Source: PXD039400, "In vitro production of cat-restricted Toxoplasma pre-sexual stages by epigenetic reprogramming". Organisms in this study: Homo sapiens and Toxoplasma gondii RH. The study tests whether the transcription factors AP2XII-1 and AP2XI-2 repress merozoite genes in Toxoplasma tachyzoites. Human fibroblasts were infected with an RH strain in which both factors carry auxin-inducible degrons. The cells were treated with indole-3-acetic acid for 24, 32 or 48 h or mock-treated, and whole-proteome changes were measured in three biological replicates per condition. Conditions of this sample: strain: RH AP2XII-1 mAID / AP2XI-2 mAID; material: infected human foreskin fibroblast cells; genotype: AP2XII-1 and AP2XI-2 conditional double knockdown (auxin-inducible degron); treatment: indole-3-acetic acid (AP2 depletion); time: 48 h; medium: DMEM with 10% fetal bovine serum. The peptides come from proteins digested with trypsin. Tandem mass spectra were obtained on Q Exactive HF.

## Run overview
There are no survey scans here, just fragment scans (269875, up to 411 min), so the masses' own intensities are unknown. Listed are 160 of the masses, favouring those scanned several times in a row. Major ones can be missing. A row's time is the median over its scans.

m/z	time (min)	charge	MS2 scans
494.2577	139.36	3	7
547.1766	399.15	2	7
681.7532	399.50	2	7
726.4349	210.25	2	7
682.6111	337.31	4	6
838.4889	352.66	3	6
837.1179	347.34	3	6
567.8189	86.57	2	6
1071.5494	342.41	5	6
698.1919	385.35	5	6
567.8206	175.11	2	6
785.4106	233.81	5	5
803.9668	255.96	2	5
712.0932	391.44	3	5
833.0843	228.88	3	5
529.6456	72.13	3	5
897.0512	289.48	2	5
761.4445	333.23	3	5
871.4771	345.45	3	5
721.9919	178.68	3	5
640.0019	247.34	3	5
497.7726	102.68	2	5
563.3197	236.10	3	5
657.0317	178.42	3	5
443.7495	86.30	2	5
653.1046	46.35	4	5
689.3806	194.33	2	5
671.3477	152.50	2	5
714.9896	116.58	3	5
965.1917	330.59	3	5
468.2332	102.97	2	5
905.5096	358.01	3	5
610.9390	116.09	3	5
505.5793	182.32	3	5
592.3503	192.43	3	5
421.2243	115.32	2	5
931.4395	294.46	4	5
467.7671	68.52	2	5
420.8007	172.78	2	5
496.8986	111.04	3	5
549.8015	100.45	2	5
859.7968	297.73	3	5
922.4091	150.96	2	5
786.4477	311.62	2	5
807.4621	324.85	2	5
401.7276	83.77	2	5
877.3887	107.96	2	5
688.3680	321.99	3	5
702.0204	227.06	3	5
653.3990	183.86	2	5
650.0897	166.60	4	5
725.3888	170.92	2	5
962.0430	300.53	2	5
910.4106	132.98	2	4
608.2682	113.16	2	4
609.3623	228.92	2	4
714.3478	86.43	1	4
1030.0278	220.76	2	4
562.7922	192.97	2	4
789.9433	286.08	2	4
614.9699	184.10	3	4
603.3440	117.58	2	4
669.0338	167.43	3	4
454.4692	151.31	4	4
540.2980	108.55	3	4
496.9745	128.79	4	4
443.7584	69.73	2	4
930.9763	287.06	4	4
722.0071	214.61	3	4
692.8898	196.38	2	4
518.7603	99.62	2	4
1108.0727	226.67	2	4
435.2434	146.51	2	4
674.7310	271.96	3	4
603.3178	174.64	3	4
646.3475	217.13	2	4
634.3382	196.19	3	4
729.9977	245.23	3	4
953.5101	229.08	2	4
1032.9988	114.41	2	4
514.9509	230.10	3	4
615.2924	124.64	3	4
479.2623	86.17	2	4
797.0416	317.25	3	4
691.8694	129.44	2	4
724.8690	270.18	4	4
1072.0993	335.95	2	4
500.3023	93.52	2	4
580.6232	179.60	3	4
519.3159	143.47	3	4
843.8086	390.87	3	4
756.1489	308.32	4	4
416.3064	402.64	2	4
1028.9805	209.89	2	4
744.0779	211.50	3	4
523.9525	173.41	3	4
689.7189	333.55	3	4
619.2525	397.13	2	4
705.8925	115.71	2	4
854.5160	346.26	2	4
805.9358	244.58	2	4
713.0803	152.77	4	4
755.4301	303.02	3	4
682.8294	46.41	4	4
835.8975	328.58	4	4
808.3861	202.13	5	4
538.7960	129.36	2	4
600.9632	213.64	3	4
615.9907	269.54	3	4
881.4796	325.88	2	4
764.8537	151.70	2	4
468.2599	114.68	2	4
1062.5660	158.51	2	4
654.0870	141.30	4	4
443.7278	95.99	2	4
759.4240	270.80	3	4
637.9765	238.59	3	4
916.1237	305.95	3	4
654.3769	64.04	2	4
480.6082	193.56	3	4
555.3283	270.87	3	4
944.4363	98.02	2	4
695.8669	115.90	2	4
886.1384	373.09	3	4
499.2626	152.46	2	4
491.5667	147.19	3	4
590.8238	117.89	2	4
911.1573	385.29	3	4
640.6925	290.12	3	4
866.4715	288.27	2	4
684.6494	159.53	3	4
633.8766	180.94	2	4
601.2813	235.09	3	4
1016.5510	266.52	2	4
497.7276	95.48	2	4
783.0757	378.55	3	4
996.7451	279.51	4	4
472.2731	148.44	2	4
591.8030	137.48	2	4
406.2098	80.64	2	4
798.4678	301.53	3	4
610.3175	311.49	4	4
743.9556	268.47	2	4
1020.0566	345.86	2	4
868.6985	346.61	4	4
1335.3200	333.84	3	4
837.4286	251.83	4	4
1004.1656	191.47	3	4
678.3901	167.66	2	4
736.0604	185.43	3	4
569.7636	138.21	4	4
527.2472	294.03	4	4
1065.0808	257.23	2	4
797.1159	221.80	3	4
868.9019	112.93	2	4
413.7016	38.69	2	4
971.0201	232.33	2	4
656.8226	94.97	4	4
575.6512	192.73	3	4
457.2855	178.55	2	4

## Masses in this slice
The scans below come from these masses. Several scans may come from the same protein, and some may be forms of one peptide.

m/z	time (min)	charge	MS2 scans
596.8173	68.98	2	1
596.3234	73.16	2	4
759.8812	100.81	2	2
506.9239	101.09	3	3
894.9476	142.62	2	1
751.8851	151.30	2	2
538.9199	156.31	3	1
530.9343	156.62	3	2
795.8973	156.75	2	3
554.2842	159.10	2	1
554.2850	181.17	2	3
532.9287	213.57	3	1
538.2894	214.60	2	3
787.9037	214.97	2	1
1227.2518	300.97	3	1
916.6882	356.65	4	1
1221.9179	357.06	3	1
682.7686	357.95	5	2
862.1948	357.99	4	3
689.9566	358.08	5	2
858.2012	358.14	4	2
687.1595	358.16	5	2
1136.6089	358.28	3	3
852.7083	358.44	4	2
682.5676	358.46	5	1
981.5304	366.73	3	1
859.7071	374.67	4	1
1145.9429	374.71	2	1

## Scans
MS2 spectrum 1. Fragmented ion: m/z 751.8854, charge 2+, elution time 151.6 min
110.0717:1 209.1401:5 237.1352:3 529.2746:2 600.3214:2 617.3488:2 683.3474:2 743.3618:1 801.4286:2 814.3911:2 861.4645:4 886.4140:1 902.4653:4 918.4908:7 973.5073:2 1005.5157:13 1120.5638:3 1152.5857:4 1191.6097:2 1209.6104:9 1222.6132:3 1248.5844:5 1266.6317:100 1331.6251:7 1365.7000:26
Leading candidate: HVGGFSGPFPMTLR
Confidence: secure
Next best: n/a
Source protein: Dense granule protein GRA12 (BN1205_082410, B9QDT9, Toxoplasma gondii)
Annotated peaks:
617.3488,y5
861.4645,y7
918.4908,y8
1005.5157,y9
1152.5857,y10
1209.6104,y11
1266.6317,y12
1365.7000,y13
683.3474,y13²⁺
237.1352,b2
886.4140,b9
600.3214,y5-NH3
1191.6097,y11-H2O
209.1401,a2
743.3618,prec-NH3²⁺
110.0717,imm. H

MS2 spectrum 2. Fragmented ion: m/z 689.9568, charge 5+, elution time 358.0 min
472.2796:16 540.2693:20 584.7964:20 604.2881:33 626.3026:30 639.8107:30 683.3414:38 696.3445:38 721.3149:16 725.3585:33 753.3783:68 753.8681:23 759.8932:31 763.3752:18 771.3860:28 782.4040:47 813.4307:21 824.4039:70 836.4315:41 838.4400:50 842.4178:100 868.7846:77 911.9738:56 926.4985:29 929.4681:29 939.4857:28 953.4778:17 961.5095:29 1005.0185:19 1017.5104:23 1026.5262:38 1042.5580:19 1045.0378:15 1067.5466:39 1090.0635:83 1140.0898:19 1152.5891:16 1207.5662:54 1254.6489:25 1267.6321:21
Leading candidate: LQSHFASAPGTAVQEVFLLLAPAPTFNQPVEK with a calcium ion in place of two protons (+37.947 Da); the site is not settled
Confidence: uncertain
Next best: n/a
Source protein: Dense granule protein GRA12 (BN1205_082410, B9QDT9, Toxoplasma gondii), if the peptide is right
Annotated peaks:
725.3585,y13²⁺
838.4400,y15²⁺
911.9738,y16²⁺
961.5095,y17²⁺
1090.0635,y19²⁺
771.3860,b7
842.4178,b8
939.4857,b9
584.7964,b12²⁺
1267.6321,b13
1017.5104,y18-NH3²⁺
753.3783,b7-H2O
824.4039,b8-H2O
540.2693,b11-H2O²⁺
753.8681,b15-H2O²⁺

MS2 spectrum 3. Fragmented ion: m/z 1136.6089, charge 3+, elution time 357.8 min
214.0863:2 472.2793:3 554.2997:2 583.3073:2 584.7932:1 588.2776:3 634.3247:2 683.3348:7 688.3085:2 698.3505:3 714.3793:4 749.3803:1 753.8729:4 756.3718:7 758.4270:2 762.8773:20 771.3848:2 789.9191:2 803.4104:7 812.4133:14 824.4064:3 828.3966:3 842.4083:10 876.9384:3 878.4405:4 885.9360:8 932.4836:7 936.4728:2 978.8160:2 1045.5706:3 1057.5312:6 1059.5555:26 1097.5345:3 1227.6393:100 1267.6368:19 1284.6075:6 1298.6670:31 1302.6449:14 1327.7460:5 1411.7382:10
Leading candidate: LQSHFASAPGTAVQEVFLLLAPAPTFNQPVEK
Confidence: probable
Next best: n/a
Source protein: Dense granule protein GRA12 (BN1205_082410, B9QDT9, Toxoplasma gondii)
Annotated peaks:
472.2793,y4
714.3793,y6
1059.5555,y9
1227.6393,y11
1298.6670,y12
1411.7382,y13
771.3848,b7
842.4083,b8
1097.5345,b11
584.7932,b12²⁺
1267.6368,b13
634.3247,b13²⁺
698.3505,b14²⁺
762.8773,b15²⁺
812.4133,b16²⁺
885.9360,b17²⁺
583.3073,y5-NH3
824.4064,b8-H2O
753.8729,b15-H2O²⁺
803.4104,b16-H2O²⁺
876.9384,b17-H2O²⁺
588.2776,int(PTFNQ)

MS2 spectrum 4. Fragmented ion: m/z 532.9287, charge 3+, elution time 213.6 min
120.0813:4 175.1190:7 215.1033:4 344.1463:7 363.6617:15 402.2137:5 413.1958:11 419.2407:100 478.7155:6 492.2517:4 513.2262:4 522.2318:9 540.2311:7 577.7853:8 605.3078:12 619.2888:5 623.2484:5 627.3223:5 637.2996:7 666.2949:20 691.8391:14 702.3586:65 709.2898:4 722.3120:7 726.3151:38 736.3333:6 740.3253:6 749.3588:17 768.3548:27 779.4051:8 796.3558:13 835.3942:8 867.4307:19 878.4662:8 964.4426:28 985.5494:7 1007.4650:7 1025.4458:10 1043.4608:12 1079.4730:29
Leading candidate: no reliable match

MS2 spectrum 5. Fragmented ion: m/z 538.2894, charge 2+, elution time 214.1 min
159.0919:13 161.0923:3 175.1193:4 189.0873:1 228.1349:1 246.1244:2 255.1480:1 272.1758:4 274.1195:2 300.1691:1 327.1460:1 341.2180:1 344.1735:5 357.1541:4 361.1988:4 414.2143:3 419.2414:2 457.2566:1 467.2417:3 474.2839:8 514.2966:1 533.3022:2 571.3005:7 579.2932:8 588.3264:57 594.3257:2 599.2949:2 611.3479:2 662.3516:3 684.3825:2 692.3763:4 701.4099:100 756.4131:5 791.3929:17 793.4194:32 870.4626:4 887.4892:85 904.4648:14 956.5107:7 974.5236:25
Leading candidate: TSWLNLWR
Confidence: secure
Next best: n/a
Source protein: Dense granule protein GRA12 (BN1205_082410, B9QDT9, Toxoplasma gondii)
Annotated peaks:
175.1193,y1
361.1988,y2
474.2839,y3
588.3264,y4
701.4099,y5
887.4892,y6
974.5236,y7
189.0873,b2
344.1735,y2-NH3
457.2566,y3-NH3
571.3005,y4-NH3
684.3825,y5-NH3
870.4626,y6-NH3
956.5107,y7-H2O
357.1541,b3-H2O
161.0923,a2
228.1349,int(LN)
246.1244,int(SW-CO)
272.1758,int(WL-CO)
274.1195,int(SW)
300.1691,int(WL)
341.2180,int(LNL)
414.2143,int(WLN)
159.0919,imm. W
Another precursor seems to contribute: LVINGNPITIFQER (3+, m/z 538.64): y4 579.2932, b6 611.3479, y5 692.3763, y6 793.4194

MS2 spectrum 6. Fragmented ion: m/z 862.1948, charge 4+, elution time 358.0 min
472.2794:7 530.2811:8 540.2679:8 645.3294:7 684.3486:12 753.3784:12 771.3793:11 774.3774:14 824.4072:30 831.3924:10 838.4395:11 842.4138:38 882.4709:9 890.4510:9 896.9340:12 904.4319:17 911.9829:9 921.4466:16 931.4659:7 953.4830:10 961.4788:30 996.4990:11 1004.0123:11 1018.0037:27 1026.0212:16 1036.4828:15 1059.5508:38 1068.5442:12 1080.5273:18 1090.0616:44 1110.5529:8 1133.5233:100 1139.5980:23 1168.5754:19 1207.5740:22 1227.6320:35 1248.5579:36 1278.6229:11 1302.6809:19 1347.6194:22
Leading candidate: LQSHFASAPGTAVQEVFLLLAPAPTFNQPVEK plus a calcium ion in place of two protons (+37.947 Da), site not determined
Confidence: uncertain
Next best: n/a
Source protein: Dense granule protein GRA12 (BN1205_082410, B9QDT9, Toxoplasma gondii), if the peptide is right
Annotated peaks:
472.2794,y4
1059.5508,y9
530.2811,y9²⁺
1227.6320,y11
1026.0212,y18²⁺
1090.0616,y19²⁺
1139.5980,y20²⁺
1302.6809,y24²⁺
684.3486,b6
771.3793,b7
842.4138,b8
996.4990,b10
1168.5754,b12
831.3924,b16²⁺
961.4788,b18²⁺
1018.0037,b19²⁺
753.3784,b7-H2O
824.4072,b8-H2O
921.4466,b9-H2O
1080.5273,b11-NH3
540.2679,b11-H2O²⁺

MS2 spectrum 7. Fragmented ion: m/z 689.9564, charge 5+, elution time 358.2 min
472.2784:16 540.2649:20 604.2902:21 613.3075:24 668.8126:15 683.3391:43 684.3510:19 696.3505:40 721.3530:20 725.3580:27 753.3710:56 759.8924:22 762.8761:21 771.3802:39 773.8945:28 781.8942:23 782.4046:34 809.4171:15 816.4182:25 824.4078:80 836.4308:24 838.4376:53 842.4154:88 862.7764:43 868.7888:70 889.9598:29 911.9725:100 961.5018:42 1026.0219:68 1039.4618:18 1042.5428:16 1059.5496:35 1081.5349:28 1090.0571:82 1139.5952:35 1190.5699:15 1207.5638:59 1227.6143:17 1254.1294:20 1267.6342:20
Leading candidate: unknown

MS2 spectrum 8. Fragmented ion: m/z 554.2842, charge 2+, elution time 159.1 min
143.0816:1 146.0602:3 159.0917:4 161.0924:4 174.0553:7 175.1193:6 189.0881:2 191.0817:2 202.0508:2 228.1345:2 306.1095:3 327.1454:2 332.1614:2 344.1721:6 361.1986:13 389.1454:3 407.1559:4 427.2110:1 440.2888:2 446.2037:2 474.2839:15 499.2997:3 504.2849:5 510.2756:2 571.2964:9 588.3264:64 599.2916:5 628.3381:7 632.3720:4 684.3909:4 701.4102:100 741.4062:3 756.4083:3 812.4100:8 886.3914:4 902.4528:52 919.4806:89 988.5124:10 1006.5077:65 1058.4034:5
Relative to scan 5, the neutral mass is about 31.99 Da heavier. Shared peaks include scan 5's b2, y1, y2, y3, y4 and y5. Shifted by that mass: that scan's y6 to 919.4806, y7 to 1006.5077.
Leading candidate: TSW[+31.9898]LNLWR
Confidence: probable
Next best: n/a
Source protein: Dense granule protein GRA12 (BN1205_082410, B9QDT9, Toxoplasma gondii)
Annotated peaks:
175.1193,y1
361.1986,y2
474.2839,y3
588.3264,y4
701.4102,y5
919.4806,y6
1006.5077,y7
189.0881,b2
407.1559,b3
344.1721,y2-NH3
571.2964,y4-NH3
684.3909,y5-NH3
902.4528,y6-NH3
389.1454,b3-H2O
161.0924,a2
228.1345,int(LN)
306.1095,int(SW[+31.9898])
332.1614,int(W[+31.9898]L)
446.2037,int(W[+31.9898]LN)
159.0917,imm. W

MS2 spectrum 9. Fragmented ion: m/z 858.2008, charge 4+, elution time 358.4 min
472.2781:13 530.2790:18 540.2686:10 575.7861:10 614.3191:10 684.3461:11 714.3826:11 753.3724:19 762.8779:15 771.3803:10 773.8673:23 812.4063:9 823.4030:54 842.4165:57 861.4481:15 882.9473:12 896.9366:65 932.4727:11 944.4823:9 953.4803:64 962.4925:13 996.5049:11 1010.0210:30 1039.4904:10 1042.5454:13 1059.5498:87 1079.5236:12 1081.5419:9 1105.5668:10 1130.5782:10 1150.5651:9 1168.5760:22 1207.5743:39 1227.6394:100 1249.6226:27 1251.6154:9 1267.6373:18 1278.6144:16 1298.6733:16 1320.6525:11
Against scan 3, this peptide measures about 21.97 Da heavier. Shared peaks include scan 3's b7, b8, b13, y4, y6, y9, y11 and y12. Shifted by that mass, divided by the ion's charge: scan 3's b15²⁺ to 773.8673, b16²⁺ to 823.4030, b17²⁺ to 896.9366.
Leading candidate: LQSHFASAPGTAVQEVFLLLAPAPTFNQPVEK and a sodium ion in place of a proton (+21.982 Da), position not fixed by the fragments
Confidence: probable
Next best: n/a
Source protein: Dense granule protein GRA12 (BN1205_082410, B9QDT9, Toxoplasma gondii)
Annotated peaks:
472.2781,y4
714.3826,y6
861.4481,y7
962.4925,y8
1059.5498,y9
530.2790,y9²⁺
1130.5782,y10
1227.6394,y11
614.3191,y11²⁺
1298.6733,y12
684.3461,b6
771.3803,b7
842.4165,b8
1168.5760,b12
1267.6373,b13
773.8673,b15²⁺
823.4030,b16²⁺
896.9366,b17²⁺
953.4803,b18²⁺
1010.0210,b19²⁺
944.4823,y8-H2O
753.3724,b7-H2O
1079.5236,b11-H2O
540.2686,b11-H2O²⁺
1150.5651,b12-H2O
575.7861,b12-H2O²⁺
1249.6226,b13-H2O

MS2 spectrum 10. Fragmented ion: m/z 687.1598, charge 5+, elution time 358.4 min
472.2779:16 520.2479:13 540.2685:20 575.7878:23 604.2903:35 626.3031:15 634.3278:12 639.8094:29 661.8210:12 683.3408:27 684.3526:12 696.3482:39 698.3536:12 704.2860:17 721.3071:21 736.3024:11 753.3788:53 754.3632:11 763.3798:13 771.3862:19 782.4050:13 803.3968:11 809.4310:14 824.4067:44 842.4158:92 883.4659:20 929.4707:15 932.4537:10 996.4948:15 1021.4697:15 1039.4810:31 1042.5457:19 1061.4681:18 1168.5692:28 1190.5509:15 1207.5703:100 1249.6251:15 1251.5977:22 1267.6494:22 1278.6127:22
Leading candidate: LQSHFASAPGTAVQEVFLLLAPAPTFNQPVEK and an aluminium ion in place of three protons (+23.958 Da), position not fixed by the fragments
Confidence: uncertain
Next best: n/a
Source protein: Dense granule protein GRA12 (BN1205_082410, B9QDT9, Toxoplasma gondii), if the peptide is right
Annotated peaks:
1251.5977,y11
626.3031,y11²⁺
661.8210,y12²⁺
684.3526,b6
771.3862,b7
842.4158,b8
996.4948,b10
1168.5692,b12
1267.6494,b13
634.3278,b13²⁺
698.3536,b14²⁺
721.3071,y6-NH3
753.3788,b7-H2O
754.3632,b7-NH3
824.4067,b8-H2O
540.2685,b11-H2O²⁺
575.7878,b12-H2O²⁺
1249.6251,b13-H2O
803.3968,b16-H2O²⁺

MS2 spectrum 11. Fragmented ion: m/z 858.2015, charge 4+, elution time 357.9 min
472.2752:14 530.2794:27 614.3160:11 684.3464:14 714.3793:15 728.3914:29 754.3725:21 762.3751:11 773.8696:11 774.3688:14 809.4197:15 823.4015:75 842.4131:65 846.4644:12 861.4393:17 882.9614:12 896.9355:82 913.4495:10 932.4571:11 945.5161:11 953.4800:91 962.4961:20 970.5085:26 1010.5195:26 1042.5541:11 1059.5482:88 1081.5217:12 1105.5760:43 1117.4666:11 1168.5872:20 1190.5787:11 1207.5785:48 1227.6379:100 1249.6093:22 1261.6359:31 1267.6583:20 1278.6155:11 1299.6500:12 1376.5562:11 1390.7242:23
Leading candidate: LQSHFASAPGTAVQEVFLLLAPAPTFNQPVEK with a sodium ion in place of a proton (+21.982 Da); the site is not settled
Confidence: uncertain
Next best: n/a
Source protein: Dense granule protein GRA12 (BN1205_082410, B9QDT9, Toxoplasma gondii), if the peptide is right
Annotated peaks:
472.2752,y4
714.3793,y6
861.4393,y7
962.4961,y8
1059.5482,y9
530.2794,y9²⁺
1227.6379,y11
614.3160,y11²⁺
684.3464,b6
842.4131,b8
1168.5872,b12
1267.6583,b13
773.8696,b15²⁺
823.4015,b16²⁺
896.9355,b17²⁺
953.4800,b18²⁺
774.3688,b15²⁺ M+1

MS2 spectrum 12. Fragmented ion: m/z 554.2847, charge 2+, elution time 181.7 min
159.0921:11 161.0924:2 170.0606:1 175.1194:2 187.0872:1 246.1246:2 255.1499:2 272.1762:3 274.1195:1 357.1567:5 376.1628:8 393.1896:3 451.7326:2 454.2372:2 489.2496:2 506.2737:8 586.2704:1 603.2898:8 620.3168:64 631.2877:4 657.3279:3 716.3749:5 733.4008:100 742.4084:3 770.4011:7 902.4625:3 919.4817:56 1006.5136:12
Same precursor as scan 8, but 23 min later. A modification may sit on another residue here, which would move the fragments between the two sites. The peaks in common include that scan's y1, y6 and y7.
Leading candidate: TSWLNLW[+31.9898]R
Confidence: probable
Next best: n/a
Source protein: Dense granule protein GRA12 (BN1205_082410, B9QDT9, Toxoplasma gondii)
Annotated peaks:
175.1194,y1
393.1896,y2
506.2737,y3
620.3168,y4
733.4008,y5
919.4817,y6
1006.5136,y7
376.1628,y2-NH3
489.2496,y3-NH3
603.2898,y4-NH3
716.3749,y5-NH3
902.4625,y6-NH3
451.7326,y6-NH3²⁺
357.1567,b3-H2O
161.0924,a2
246.1246,int(SW-CO)
274.1195,int(SW)
159.0921,imm. W

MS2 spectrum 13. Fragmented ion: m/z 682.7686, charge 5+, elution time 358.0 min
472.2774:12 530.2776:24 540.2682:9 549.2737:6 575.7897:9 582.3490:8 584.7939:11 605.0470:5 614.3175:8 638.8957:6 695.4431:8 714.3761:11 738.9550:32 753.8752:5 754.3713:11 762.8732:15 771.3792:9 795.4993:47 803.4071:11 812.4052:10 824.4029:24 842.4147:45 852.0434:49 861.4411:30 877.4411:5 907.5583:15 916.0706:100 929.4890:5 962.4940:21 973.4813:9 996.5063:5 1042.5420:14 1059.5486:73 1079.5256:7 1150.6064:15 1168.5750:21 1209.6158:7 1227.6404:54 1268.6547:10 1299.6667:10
Leading candidate: LQSHFASAPGTAVQEVFLLLAPAPTFNQPVEK at M+2
Confidence: probable
Next best: n/a
Source protein: Dense granule protein GRA12 (BN1205_082410, B9QDT9, Toxoplasma gondii)
Annotated peaks:
472.2774,y4
714.3761,y6
861.4411,y7
962.4940,y8
1059.5486,y9
530.2776,y9²⁺
1227.6404,y11
614.3175,y11²⁺
771.3792,b7
842.4147,b8
549.2737,b11²⁺
1168.5750,b12
584.7939,b12²⁺
762.8732,b15²⁺
812.4052,b16²⁺
1209.6158,y11-H2O
824.4029,b8-H2O
1079.5256,b11-H2O
540.2682,b11-H2O²⁺
575.7897,b12-H2O²⁺
753.8752,b15-H2O²⁺
754.3713,b15-NH3²⁺
803.4071,b16-H2O²⁺
877.4411,b17-NH3²⁺

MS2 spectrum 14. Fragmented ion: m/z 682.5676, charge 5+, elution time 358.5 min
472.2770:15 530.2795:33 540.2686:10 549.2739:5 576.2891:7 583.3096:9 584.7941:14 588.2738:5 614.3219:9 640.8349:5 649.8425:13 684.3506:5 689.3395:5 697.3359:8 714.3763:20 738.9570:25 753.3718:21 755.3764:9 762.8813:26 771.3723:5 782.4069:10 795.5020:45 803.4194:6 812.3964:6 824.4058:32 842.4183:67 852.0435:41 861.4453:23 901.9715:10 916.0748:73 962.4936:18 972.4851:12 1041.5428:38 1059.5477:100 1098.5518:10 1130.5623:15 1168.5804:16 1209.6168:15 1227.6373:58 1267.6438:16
Leading candidate: LQSHFASAPGTAVQEVFLLLAPAPTFNQPVEK at M+1
Confidence: secure
Next best: n/a
Source protein: Dense granule protein GRA12 (BN1205_082410, B9QDT9, Toxoplasma gondii)
Annotated peaks:
472.2770,y4
714.3763,y6
861.4453,y7
962.4936,y8
1059.5477,y9
530.2795,y9²⁺
1227.6373,y11
614.3219,y11²⁺
649.8425,y12²⁺
684.3506,b6
771.3723,b7
842.4183,b8
549.2739,b11²⁺
1168.5804,b12
584.7941,b12²⁺
1267.6438,b13
762.8813,b15²⁺
583.3096,y5-NH3
1041.5428,y9-H2O
1209.6168,y11-H2O
640.8349,y12-H2O²⁺
753.3718,b7-H2O
824.4058,b8-H2O
540.2686,b11-H2O²⁺
689.3395,b14-H2O²⁺
588.2738,int(PTFNQ)

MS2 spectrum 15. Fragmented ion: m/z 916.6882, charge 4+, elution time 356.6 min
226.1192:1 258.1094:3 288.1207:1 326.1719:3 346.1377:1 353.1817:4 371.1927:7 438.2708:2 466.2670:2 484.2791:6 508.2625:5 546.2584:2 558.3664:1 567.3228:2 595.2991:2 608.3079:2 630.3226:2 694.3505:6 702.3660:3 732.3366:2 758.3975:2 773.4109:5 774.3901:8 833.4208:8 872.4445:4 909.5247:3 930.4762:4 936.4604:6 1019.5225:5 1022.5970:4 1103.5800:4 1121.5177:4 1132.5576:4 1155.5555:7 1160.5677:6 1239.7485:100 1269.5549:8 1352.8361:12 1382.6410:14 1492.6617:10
Leading candidate: VSPQGPQPLDVTTTGSALC[+57.0215]WWLDSMYAAHM[+15.9949]SLK
Confidence: uncertain
Next best: n/a
Source protein: Dense granule protein GRA12 (BN1205_082410, B9QDT9, Toxoplasma gondii), if the peptide is right
Annotated peaks:
702.3660,y6
773.4109,y7
936.4604,y8
1269.5549,y11
1382.6410,y12
694.3505,b7
1019.5225,b10
567.3228,y5-CH4SO
774.3901,b8-NH3

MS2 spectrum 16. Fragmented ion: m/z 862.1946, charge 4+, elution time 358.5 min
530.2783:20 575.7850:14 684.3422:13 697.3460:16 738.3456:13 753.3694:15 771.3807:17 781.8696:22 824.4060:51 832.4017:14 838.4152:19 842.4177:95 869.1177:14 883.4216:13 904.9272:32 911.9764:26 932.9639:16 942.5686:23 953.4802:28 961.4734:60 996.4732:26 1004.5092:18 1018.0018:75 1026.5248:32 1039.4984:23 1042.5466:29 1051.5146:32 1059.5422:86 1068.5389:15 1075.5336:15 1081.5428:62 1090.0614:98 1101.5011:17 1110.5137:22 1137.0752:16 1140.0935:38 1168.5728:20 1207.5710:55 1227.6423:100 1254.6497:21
Leading candidate: LQSHFASAPGTAVQEVFLLLAPAPTFNQPVEK and a calcium ion in place of two protons (+37.947 Da), position not fixed by the fragments
Confidence: uncertain
Next best: n/a
Source protein: Dense granule protein GRA12 (BN1205_082410, B9QDT9, Toxoplasma gondii), if the peptide is right
Annotated peaks:
1059.5422,y9
530.2783,y9²⁺
1227.6423,y11
1090.0614,y19²⁺
684.3422,b6
771.3807,b7
842.4177,b8
996.4732,b10
1168.5728,b12
904.9272,b17²⁺
961.4734,b18²⁺
1018.0018,b19²⁺
697.3460,y6-NH3
1081.5428,y19-NH3²⁺
753.3694,b7-H2O
824.4060,b8-H2O
575.7850,b12-H2O²⁺

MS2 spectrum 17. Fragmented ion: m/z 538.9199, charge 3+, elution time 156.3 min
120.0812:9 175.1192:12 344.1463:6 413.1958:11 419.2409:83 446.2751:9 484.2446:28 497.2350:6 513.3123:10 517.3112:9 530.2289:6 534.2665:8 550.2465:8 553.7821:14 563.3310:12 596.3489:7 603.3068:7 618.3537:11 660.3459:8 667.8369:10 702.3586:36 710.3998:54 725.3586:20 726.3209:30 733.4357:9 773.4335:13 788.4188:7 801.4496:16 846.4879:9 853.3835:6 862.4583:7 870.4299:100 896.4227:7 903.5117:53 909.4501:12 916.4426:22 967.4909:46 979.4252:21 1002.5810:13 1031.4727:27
Leading candidate: VDEVLSM[+15.9949]VPADPFR plus an aluminium ion in place of three protons (+23.958 Da), site not determined
Confidence: uncertain
Next best: n/a
Source protein: Dense granule protein GRA12 (BN1205_082410, B9QDT9, Toxoplasma gondii), if the peptide is right
Annotated peaks:
175.1192,y1
419.2409,y3
726.3209,y6
413.1958,y7²⁺
530.2289,y9²⁺
344.1463,b3
120.0812,imm. F

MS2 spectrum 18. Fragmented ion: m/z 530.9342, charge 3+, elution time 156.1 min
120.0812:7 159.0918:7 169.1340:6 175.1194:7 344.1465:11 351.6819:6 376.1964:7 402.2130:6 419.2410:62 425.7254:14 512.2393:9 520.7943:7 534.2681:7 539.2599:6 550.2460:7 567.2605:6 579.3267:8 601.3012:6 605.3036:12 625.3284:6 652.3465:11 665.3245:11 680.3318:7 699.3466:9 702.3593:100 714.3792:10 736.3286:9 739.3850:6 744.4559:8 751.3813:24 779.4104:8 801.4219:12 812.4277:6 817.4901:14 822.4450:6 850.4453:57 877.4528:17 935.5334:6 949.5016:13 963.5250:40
Leading candidate: VDEVLSM[+15.9949]VPADPFR
Confidence: secure
Next best: n/a
Source protein: Dense granule protein GRA12 (BN1205_082410, B9QDT9, Toxoplasma gondii)
Annotated peaks:
175.1194,y1
419.2410,y3
534.2681,y4
605.3036,y5
702.3593,y6
351.6819,y6²⁺
801.4219,y7
344.1465,b3
402.2130,y3-NH3
680.3318,y12-NH3²⁺
120.0812,imm. F

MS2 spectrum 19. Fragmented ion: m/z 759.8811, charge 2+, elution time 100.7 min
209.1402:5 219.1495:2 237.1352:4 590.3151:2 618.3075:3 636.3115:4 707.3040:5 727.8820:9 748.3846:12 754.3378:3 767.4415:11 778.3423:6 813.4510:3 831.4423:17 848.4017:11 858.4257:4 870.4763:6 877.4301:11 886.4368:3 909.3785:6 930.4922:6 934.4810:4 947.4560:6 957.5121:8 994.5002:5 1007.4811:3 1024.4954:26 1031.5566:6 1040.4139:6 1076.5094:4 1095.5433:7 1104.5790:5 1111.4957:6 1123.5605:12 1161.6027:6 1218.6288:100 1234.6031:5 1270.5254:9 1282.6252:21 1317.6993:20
Relative to scan 1, this peptide measures about 15.99 Da heavier. Shared peaks include that scan's b2. Shifted by that mass: that scan's y8 to 934.4810, y12 to 1282.6252.
Leading candidate: HVGGFSGPFPM[+15.9949]TLR
Confidence: uncertain
Next best: n/a
Source protein: Dense granule protein GRA12 (BN1205_082410, B9QDT9, Toxoplasma gondii), if the peptide is right
Annotated peaks:
934.4810,y8
1282.6252,y12
237.1352,b2
886.4368,b9
957.5121,y9-CH4SO
1104.5790,y10-CH4SO
1161.6027,y11-CH4SO
1218.6288,y12-CH4SO
1317.6993,y13-CH4SO
209.1402,a2
858.4257,a9
727.8820,prec-CH4SO²⁺
Another precursor seems to contribute: FVASAMMAGC[+57.0215]DDLK (2+, m/z 758.34): y6 707.3040, y7 778.3423, y8 909.3785, y9 1040.4139

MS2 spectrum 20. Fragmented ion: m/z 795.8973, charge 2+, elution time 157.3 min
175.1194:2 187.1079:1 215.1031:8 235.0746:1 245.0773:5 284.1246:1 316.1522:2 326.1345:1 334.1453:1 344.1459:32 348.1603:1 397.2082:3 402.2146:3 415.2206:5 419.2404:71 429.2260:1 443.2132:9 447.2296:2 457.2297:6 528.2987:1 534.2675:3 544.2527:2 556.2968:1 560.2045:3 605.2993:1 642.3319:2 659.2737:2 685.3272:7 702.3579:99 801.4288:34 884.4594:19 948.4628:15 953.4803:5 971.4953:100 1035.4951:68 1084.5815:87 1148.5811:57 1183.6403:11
The same neutral mass as scan 18, at another charge. The peaks in common include scan 18's b3, y1, y3, y4, y5, y6 and y7.
Leading candidate: VDEVLSM[+15.9949]VPADPFR
Confidence: secure
Next best: n/a
Source protein: Dense granule protein GRA12 (BN1205_082410, B9QDT9, Toxoplasma gondii)
Annotated peaks:
175.1194,y1
419.2404,y3
534.2675,y4
605.2993,y5
702.3579,y6
801.4288,y7
948.4628,y8
1035.4951,y9
1148.5811,y10
215.1031,b2
344.1459,b3
443.2132,b4
556.2968,b5
402.2146,y3-NH3
685.3272,y6-NH3
884.4594,y8-CH4SO
971.4953,y9-CH4SO
1084.5815,y10-CH4SO
326.1345,b3-H2O
187.1079,a2
316.1522,a3
415.2206,a4
235.0746,int(SM[+15.9949])
245.0773,int(DE)
284.1246,int(PAD)
334.1453,int(SM[+15.9949]V)
348.1603,int(LSM[+15.9949])
447.2296,int(VLSM[+15.9949])
457.2297,int(DEVL)

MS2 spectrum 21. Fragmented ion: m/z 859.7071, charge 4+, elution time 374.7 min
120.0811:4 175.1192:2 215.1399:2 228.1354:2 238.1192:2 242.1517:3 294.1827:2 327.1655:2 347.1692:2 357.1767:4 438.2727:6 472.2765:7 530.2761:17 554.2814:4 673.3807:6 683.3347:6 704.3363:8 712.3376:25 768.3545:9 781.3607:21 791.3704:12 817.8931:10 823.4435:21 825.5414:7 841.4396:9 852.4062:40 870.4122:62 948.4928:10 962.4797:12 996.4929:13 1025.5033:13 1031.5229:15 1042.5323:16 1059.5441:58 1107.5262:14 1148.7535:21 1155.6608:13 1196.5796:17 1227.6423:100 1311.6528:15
Leading candidate: [+27.9949]-LQSHFASAPGTAVQEVFLLLAPAPTFNQPVEK
Confidence: outside chance
Next best: LQS[+27.9949]HFASAPGTAVQEVFLLLAPAPTFNQPVEK, outside chance
Source protein: Dense granule protein GRA12 (BN1205_082410, B9QDT9, Toxoplasma gondii), if the peptide is right
Annotated peaks for the leading candidate:
472.2765,y4
962.4797,y8
1059.5441,y9
530.2761,y9²⁺
1227.6423,y11
357.1767,b3
712.3376,b6
870.4122,b8
1196.5796,b12
1042.5323,y9-NH3
781.3607,b7-H2O
852.4062,b8-H2O
1107.5262,b11-H2O
768.3545,b15-NH3²⁺
817.8931,b16-NH3²⁺
242.1517,a2
228.1354,int(VQ)
327.1655,int(ASAP)
120.0811,imm. F

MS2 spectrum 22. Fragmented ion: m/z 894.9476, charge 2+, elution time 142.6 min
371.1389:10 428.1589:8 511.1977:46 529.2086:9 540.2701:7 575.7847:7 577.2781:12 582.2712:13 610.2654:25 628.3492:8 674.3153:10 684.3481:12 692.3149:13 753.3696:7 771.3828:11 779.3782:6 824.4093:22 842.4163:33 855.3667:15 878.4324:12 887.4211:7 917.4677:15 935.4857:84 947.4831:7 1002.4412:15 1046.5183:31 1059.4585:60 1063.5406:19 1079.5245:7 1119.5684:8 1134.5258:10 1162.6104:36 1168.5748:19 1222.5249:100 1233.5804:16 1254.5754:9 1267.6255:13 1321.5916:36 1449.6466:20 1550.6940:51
Against scan 9, this peptide measures about 1640.89 Da lighter. Recurring here: scan 9's b6, b7, b8 and b12.
Leading candidate: LQSHFASAPGTAVQEVF
Confidence: probable
Next best: n/a
Source protein: Dense granule protein GRA12 (BN1205_082410, B9QDT9, Toxoplasma gondii)
Annotated peaks:
947.4831,y9
684.3481,b6
771.3828,b7
842.4163,b8
1168.5748,b12
753.3696,b7-H2O
824.4093,b8-H2O
1079.5245,b11-H2O
540.2701,b11-H2O²⁺
575.7847,b12-H2O²⁺

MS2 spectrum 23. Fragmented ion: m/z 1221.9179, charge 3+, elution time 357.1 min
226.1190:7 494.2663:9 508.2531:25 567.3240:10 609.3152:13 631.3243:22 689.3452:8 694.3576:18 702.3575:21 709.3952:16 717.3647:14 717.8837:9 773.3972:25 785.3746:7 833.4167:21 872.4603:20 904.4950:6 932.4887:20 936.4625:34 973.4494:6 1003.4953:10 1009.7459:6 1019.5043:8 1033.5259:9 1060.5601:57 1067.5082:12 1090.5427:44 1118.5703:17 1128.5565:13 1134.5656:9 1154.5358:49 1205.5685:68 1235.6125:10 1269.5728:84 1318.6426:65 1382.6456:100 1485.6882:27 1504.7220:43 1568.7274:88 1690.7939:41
Leading candidate: VSPQGPQPLDVTTTGSALC[+57.0215]WWLDSMYAAHM[+15.9949]SLK
Confidence: probable
Next best: n/a
Source protein: Dense granule protein GRA12 (BN1205_082410, B9QDT9, Toxoplasma gondii)
Annotated peaks:
494.2663,y4
631.3243,y5
702.3575,y6
773.3972,y7
936.4625,y8
1067.5082,y9
1154.5358,y10
1269.5728,y11
1382.6456,y12
1568.7274,y13
1485.6882,y26²⁺
1690.7939,y30²⁺
694.3576,b7
904.4950,b9
1019.5043,b10
1118.5703,b11
567.3240,y5-CH4SO
709.3952,y7-CH4SO
872.4603,y8-CH4SO
1090.5427,y10-CH4SO
1205.5685,y11-CH4SO
1318.6426,y12-CH4SO
1504.7220,y13-CH4SO
226.1190,int(PQ)
508.2531,int(PQGPQ)

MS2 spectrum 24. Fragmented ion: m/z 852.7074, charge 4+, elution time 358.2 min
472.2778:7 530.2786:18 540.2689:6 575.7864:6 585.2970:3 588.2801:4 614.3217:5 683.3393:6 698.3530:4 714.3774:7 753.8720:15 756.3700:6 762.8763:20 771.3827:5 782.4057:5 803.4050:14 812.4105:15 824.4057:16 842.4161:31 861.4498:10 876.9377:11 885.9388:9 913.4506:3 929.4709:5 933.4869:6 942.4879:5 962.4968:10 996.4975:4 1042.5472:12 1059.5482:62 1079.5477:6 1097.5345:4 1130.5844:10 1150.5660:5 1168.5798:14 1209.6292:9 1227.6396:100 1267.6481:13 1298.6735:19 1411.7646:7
Same neutral mass as scan 3, at another charge and at about the same time. The peaks in common include scan 3's b16²⁺, b17²⁺, y4, y6, y9, y11, y12 and y13.
Leading candidate: LQSHFASAPGTAVQEVFLLLAPAPTFNQPVEK
Confidence: secure
Next best: n/a
Source protein: Dense granule protein GRA12 (BN1205_082410, B9QDT9, Toxoplasma gondii)
Annotated peaks:
472.2778,y4
714.3774,y6
861.4498,y7
962.4968,y8
1059.5482,y9
530.2786,y9²⁺
1130.5844,y10
1227.6396,y11
614.3217,y11²⁺
1298.6735,y12
1411.7646,y13
771.3827,b7
842.4161,b8
996.4975,b10
1097.5345,b11
1168.5798,b12
1267.6481,b13
698.3530,b14²⁺
762.8763,b15²⁺
812.4105,b16²⁺
885.9388,b17²⁺
942.4879,b18²⁺
1209.6292,y11-H2O
824.4057,b8-H2O
540.2689,b11-H2O²⁺
1150.5660,b12-H2O
575.7864,b12-H2O²⁺
753.8720,b15-H2O²⁺
803.4050,b16-H2O²⁺
876.9377,b17-H2O²⁺
933.4869,b18-H2O²⁺
588.2801,int(PTFNQ)

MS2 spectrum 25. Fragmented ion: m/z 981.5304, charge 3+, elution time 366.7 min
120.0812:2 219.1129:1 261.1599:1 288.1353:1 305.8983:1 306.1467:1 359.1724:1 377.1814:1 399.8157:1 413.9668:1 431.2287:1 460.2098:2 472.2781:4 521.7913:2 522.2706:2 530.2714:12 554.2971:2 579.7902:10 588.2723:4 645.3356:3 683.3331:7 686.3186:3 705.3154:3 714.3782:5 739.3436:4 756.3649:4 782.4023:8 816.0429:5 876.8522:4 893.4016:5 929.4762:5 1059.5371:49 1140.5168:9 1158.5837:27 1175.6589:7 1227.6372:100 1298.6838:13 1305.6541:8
Compared with scan 24, the neutral mass is about 465.23 Da lighter. The peaks in common include that scan's y4, y6, y9, y9²⁺, y11 and y12. Moved by the same mass: that scan's b7 to 306.1467 (b3 here), b8 to 377.1814 (b4 here).
Leading candidate: FASAPGTAVQEVFLLLAPAPTFNQPVEK
Confidence: probable
Next best: n/a
Source protein: Dense granule protein GRA12 (BN1205_082410, B9QDT9, Toxoplasma gondii)
Annotated peaks:
472.2781,y4
714.3782,y6
431.2287,y7²⁺
1059.5371,y9
530.2714,y9²⁺
1227.6372,y11
1298.6838,y12
219.1129,b2
306.1467,b3
377.1814,b4
1158.5837,b12
1305.6541,b13
288.1353,b3-H2O
359.1724,b4-H2O
261.1599,int(FL)
554.2971,int(PGTAVQ)
120.0812,imm. F

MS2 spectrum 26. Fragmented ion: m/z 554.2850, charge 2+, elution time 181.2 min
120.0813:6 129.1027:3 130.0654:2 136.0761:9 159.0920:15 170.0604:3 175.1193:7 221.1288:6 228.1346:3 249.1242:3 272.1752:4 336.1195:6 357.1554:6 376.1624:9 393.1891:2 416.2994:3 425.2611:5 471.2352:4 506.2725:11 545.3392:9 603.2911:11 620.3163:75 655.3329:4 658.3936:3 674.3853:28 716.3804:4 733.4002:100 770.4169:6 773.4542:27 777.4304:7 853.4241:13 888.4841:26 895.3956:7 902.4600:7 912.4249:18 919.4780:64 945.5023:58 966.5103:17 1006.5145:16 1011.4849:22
The same precursor as scan 12. The peaks in common include that scan's y1, y2, y3, y4, y5, y6 and y7.
Leading candidate: TSWLNLW[+31.9898]R
Confidence: probable
Next best: n/a
Source protein: Dense granule protein GRA12 (BN1205_082410, B9QDT9, Toxoplasma gondii)
Annotated peaks:
175.1193,y1
393.1891,y2
506.2725,y3
620.3163,y4
733.4002,y5
919.4780,y6
1006.5145,y7
376.1624,y2-NH3
603.2911,y4-NH3
716.3804,y5-NH3
902.4600,y6-NH3
357.1554,b3-H2O
228.1346,int(LN)
159.0920,imm. W

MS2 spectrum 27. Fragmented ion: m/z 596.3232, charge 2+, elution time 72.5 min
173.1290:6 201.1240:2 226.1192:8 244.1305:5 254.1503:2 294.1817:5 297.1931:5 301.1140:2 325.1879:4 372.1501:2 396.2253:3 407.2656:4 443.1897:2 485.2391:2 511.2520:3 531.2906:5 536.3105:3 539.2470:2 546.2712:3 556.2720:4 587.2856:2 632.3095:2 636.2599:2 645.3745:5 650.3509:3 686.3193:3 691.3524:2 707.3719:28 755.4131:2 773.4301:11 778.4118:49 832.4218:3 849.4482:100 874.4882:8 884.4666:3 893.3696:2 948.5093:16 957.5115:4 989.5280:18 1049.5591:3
Leading candidate: AATVAAGNELFK
Confidence: secure
Next best: n/a
Source protein: Dense granule protein GRA12 (BN1205_082410, B9QDT9, Toxoplasma gondii)
Annotated peaks:
294.1817,y2
407.2656,y3
536.3105,y4
650.3509,y5
707.3719,y6
778.4118,y7
849.4482,y8
948.5093,y9
1049.5591,y10
244.1305,b3
832.4218,y8-NH3
226.1192,b3-H2O
325.1879,b4-H2O
396.2253,b5-H2O
173.1290,int(TV-CO)
201.1240,int(TV)
301.1140,int(GNE)
372.1501,int(AGNE)

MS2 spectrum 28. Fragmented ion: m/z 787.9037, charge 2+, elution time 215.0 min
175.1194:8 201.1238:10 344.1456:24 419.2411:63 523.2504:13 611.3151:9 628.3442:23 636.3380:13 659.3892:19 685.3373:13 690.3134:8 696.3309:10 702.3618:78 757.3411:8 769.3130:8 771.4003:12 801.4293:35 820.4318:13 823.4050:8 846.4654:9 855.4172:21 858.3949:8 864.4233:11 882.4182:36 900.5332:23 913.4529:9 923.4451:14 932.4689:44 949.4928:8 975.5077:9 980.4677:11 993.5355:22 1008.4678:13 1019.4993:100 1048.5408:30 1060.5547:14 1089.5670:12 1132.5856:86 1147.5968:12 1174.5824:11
Against scan 20, the neutral mass is about 15.99 Da lighter. Recurring here: that scan's b3, y1, y3, y6 and y7. Shifted by that mass: scan 20's y8 to 932.4689, y9 to 1019.4993, y10 to 1132.5856.
Leading candidate: VDEVLSMVPADPFR
Confidence: secure
Next best: n/a
Source protein: Dense granule protein GRA12 (BN1205_082410, B9QDT9, Toxoplasma gondii)
Annotated peaks:
175.1194,y1
419.2411,y3
702.3618,y6
801.4293,y7
932.4689,y8
1019.4993,y9
1132.5856,y10
344.1456,b3
685.3373,y6-NH3
201.1238,int(LS)

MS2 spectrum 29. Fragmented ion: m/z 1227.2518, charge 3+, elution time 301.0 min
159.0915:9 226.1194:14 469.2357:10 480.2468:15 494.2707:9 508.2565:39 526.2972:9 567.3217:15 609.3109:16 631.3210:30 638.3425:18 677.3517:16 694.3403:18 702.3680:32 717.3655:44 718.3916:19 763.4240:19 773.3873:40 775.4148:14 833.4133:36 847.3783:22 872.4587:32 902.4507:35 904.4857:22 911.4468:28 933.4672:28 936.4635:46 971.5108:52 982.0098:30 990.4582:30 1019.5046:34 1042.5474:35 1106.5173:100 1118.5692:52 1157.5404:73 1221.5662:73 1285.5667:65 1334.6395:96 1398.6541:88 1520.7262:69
Relative to scan 23, this peptide measures about 16.00 Da heavier. Recurring here: that scan's b9, b10, b11, y4, y5, y6, y7 and y8. Shifted by that mass: that scan's y11 to 1285.5667, y12 to 1398.6541.
Leading candidate: VSPQGPQPLDVTTTGSALC[+57.0215]WWLDSM[+15.9949]YAAHM[+15.9949]SLK
Confidence: probable
Next best: n/a
Source protein: Dense granule protein GRA12 (BN1205_082410, B9QDT9, Toxoplasma gondii)
Annotated peaks:
494.2707,y4
631.3210,y5
702.3680,y6
773.3873,y7
936.4635,y8
1285.5667,y11
1398.6541,y12
469.2357,b5
694.3403,b7
904.4857,b9
1019.5046,b10
1118.5692,b11
567.3217,y5-CH4SO
872.4587,y8-CH4SO
1334.6395,y12-CH4SO
1221.5662,prec-NH3³⁺
159.0915,imm. W

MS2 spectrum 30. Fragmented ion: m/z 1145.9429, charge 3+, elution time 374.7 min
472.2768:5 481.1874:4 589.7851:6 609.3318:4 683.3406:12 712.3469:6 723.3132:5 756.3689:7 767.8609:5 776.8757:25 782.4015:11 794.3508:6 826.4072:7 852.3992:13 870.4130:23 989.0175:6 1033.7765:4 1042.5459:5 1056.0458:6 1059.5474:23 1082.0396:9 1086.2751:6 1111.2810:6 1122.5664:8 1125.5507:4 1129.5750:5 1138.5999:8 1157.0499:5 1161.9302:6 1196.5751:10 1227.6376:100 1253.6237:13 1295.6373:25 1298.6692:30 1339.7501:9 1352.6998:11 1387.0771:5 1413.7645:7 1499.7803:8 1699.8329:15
Leading candidate: [+27.9949]-LQSHFASAPGTAVQEVFLLLAPAPTFNQPVEK
Confidence: outside chance
Next best: LQS[+27.9949]HFASAPGTAVQEVFLLLAPAPTFNQPVEK, outside chance
Source protein: Dense granule protein GRA12 (BN1205_082410, B9QDT9, Toxoplasma gondii), if the peptide is right
Annotated peaks for the leading candidate:
472.2768,y4
1059.5474,y9
1227.6376,y11
1298.6692,y12
712.3469,b6
870.4130,b8
1196.5751,b12
1295.6373,b13
776.8757,b15²⁺
826.4072,b16²⁺
852.3992,b8-H2O
589.7851,b12-H2O²⁺
767.8609,b15-H2O²⁺
1352.6998,b26-H2O²⁺

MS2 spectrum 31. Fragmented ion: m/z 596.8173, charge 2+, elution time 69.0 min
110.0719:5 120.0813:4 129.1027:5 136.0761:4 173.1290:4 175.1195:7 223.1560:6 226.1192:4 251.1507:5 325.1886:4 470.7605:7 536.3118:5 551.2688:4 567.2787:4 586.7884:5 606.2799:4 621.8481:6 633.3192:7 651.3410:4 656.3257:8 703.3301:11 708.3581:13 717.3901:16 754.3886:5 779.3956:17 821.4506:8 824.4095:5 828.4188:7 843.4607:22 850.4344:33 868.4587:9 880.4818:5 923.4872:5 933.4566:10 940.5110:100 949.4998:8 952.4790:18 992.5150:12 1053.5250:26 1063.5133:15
Relative to scan 27, the neutral mass is about 0.99 Da heavier. Recurring here: scan 27's y4. Moved by the same mass: that scan's y5 to 651.3410, y6 to 708.3581, y7 to 779.3956, y8 to 850.4344, y9 to 949.4998.
Leading candidate: AATVAAGN[+0.9840]ELFK
Confidence: secure
Next best: n/a
Source protein: Dense granule protein GRA12 (BN1205_082410, B9QDT9, Toxoplasma gondii)
Annotated peaks:
536.3118,y4
651.3410,y5
708.3581,y6
779.3956,y7
850.4344,y8
949.4998,y9
129.1027,y1-H2O
633.3192,y5-H2O
226.1192,b3-H2O
325.1886,b4-H2O
120.0813,imm. F

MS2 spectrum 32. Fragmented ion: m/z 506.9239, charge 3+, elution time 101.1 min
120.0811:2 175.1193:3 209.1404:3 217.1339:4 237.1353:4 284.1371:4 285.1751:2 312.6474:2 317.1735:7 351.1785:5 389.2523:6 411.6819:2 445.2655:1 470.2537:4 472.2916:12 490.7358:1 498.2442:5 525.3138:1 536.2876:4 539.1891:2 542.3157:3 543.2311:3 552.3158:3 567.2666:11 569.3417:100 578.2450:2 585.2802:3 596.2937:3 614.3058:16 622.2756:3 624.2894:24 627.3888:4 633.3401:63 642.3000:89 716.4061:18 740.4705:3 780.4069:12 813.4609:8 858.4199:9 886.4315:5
Leading candidate: HVGGFSGPFPM[+15.9949]TLR
Confidence: secure
Next best: n/a
Source protein: Dense granule protein GRA12 (BN1205_082410, B9QDT9, Toxoplasma gondii)
Annotated peaks:
175.1193,y1
389.2523,y3
536.2876,y4
633.3401,y5
317.1735,y5²⁺
780.4069,y6
237.1353,b2
351.1785,b4
498.2442,b5
585.2802,b6
642.3000,b7
472.2916,y4-CH4SO
569.3417,y5-CH4SO
285.1751,y5-CH4SO²⁺
716.4061,y6-CH4SO
813.4609,y7-CH4SO
567.2666,b6-H2O
284.1371,b6-H2O²⁺
624.2894,b7-H2O
312.6474,b7-H2O²⁺
209.1404,a2
470.2537,a5
614.3058,a7
120.0811,imm. F

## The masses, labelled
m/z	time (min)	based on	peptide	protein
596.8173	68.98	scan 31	AATVAAGN[+0.9840]ELFK	Dense granule protein GRA12 (B9QDT9)
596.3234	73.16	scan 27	AATVAAGNELFK	Dense granule protein GRA12 (B9QDT9)
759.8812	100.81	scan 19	HVGGFSGPFPM[+15.9949]TLR (uncertain)	Dense granule protein GRA12 (B9QDT9), if the peptide is right
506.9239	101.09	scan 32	HVGGFSGPFPM[+15.9949]TLR	Dense granule protein GRA12 (B9QDT9)
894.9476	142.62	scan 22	LQSHFASAPGTAVQEVF	Dense granule protein GRA12 (B9QDT9)
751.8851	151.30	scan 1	HVGGFSGPFPMTLR	Dense granule protein GRA12 (B9QDT9)
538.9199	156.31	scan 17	VDEVLSM[+15.9949]VPADPFR plus an aluminium ion in place of three protons (+23.958 Da), site not determined (only a guess)	Dense granule protein GRA12 (B9QDT9), if the peptide is right
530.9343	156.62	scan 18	VDEVLSM[+15.9949]VPADPFR	Dense granule protein GRA12 (B9QDT9)
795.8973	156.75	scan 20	VDEVLSM[+15.9949]VPADPFR	Dense granule protein GRA12 (B9QDT9)
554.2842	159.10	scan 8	TSW[+31.9898]LNLWR	Dense granule protein GRA12 (B9QDT9)
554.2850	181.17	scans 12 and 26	TSWLNLW[+31.9898]R	Dense granule protein GRA12 (B9QDT9)
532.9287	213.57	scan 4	not assigned	-
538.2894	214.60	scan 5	TSWLNLWR	Dense granule protein GRA12 (B9QDT9)
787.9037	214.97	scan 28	VDEVLSMVPADPFR	Dense granule protein GRA12 (B9QDT9)
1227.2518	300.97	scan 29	VSPQGPQPLDVTTTGSALC[+57.0215]WWLDSM[+15.9949]YAAHM[+15.9949]SLK	Dense granule protein GRA12 (B9QDT9)
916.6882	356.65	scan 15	VSPQGPQPLDVTTTGSALC[+57.0215]WWLDSMYAAHM[+15.9949]SLK (uncertain)	Dense granule protein GRA12 (B9QDT9), if the peptide is right
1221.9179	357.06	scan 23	VSPQGPQPLDVTTTGSALC[+57.0215]WWLDSMYAAHM[+15.9949]SLK	Dense granule protein GRA12 (B9QDT9)
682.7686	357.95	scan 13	LQSHFASAPGTAVQEVFLLLAPAPTFNQPVEK at M+2	Dense granule protein GRA12 (B9QDT9)
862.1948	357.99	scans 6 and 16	LQSHFASAPGTAVQEVFLLLAPAPTFNQPVEK with a calcium ion in place of two protons (+37.947 Da) (unlocalised) (only a guess)	Dense granule protein GRA12 (B9QDT9), if the peptide is right
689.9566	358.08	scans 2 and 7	LQSHFASAPGTAVQEVFLLLAPAPTFNQPVEK with a calcium ion in place of two protons (+37.947 Da) (unlocalised) (only a guess)	Dense granule protein GRA12 (B9QDT9), if the peptide is right
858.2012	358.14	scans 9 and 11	LQSHFASAPGTAVQEVFLLLAPAPTFNQPVEK, carrying a sodium ion in place of a proton (+21.982 Da) at an undetermined site	Dense granule protein GRA12 (B9QDT9)
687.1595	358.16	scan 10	LQSHFASAPGTAVQEVFLLLAPAPTFNQPVEK, carrying an aluminium ion in place of three protons (+23.958 Da) at an undetermined site (only a guess)	Dense granule protein GRA12 (B9QDT9), if the peptide is right
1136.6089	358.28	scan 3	LQSHFASAPGTAVQEVFLLLAPAPTFNQPVEK	Dense granule protein GRA12 (B9QDT9)
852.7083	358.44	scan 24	LQSHFASAPGTAVQEVFLLLAPAPTFNQPVEK	Dense granule protein GRA12 (B9QDT9)
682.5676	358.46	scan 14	LQSHFASAPGTAVQEVFLLLAPAPTFNQPVEK at M+1	Dense granule protein GRA12 (B9QDT9)
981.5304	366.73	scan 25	FASAPGTAVQEVFLLLAPAPTFNQPVEK	Dense granule protein GRA12 (B9QDT9)
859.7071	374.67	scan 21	[+27.9949]-LQSHFASAPGTAVQEVFLLLAPAPTFNQPVEK (only a guess)	Dense granule protein GRA12 (B9QDT9), if the peptide is right
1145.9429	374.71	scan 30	[+27.9949]-LQSHFASAPGTAVQEVFLLLAPAPTFNQPVEK (only a guess)	Dense granule protein GRA12 (B9QDT9), if the peptide is right

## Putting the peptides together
- Scans 1, 3, 5, 8, 9, 12, 13, 14, 18, 20, 22, 23, 24, 25, 26, 27, 28, 29, 31 and 32: 8 peptides of Dense granule protein GRA12 (BN1205_082410, B9QDT9, Toxoplasma gondii). These scans cover residues 44-57, 84-116, 130-137, 194-225, 233-244 and 252-265 of its 436 residues. Scans 2, 6, 10, 11, 15, 16, 17, 19, 21 and 30 may belong here too.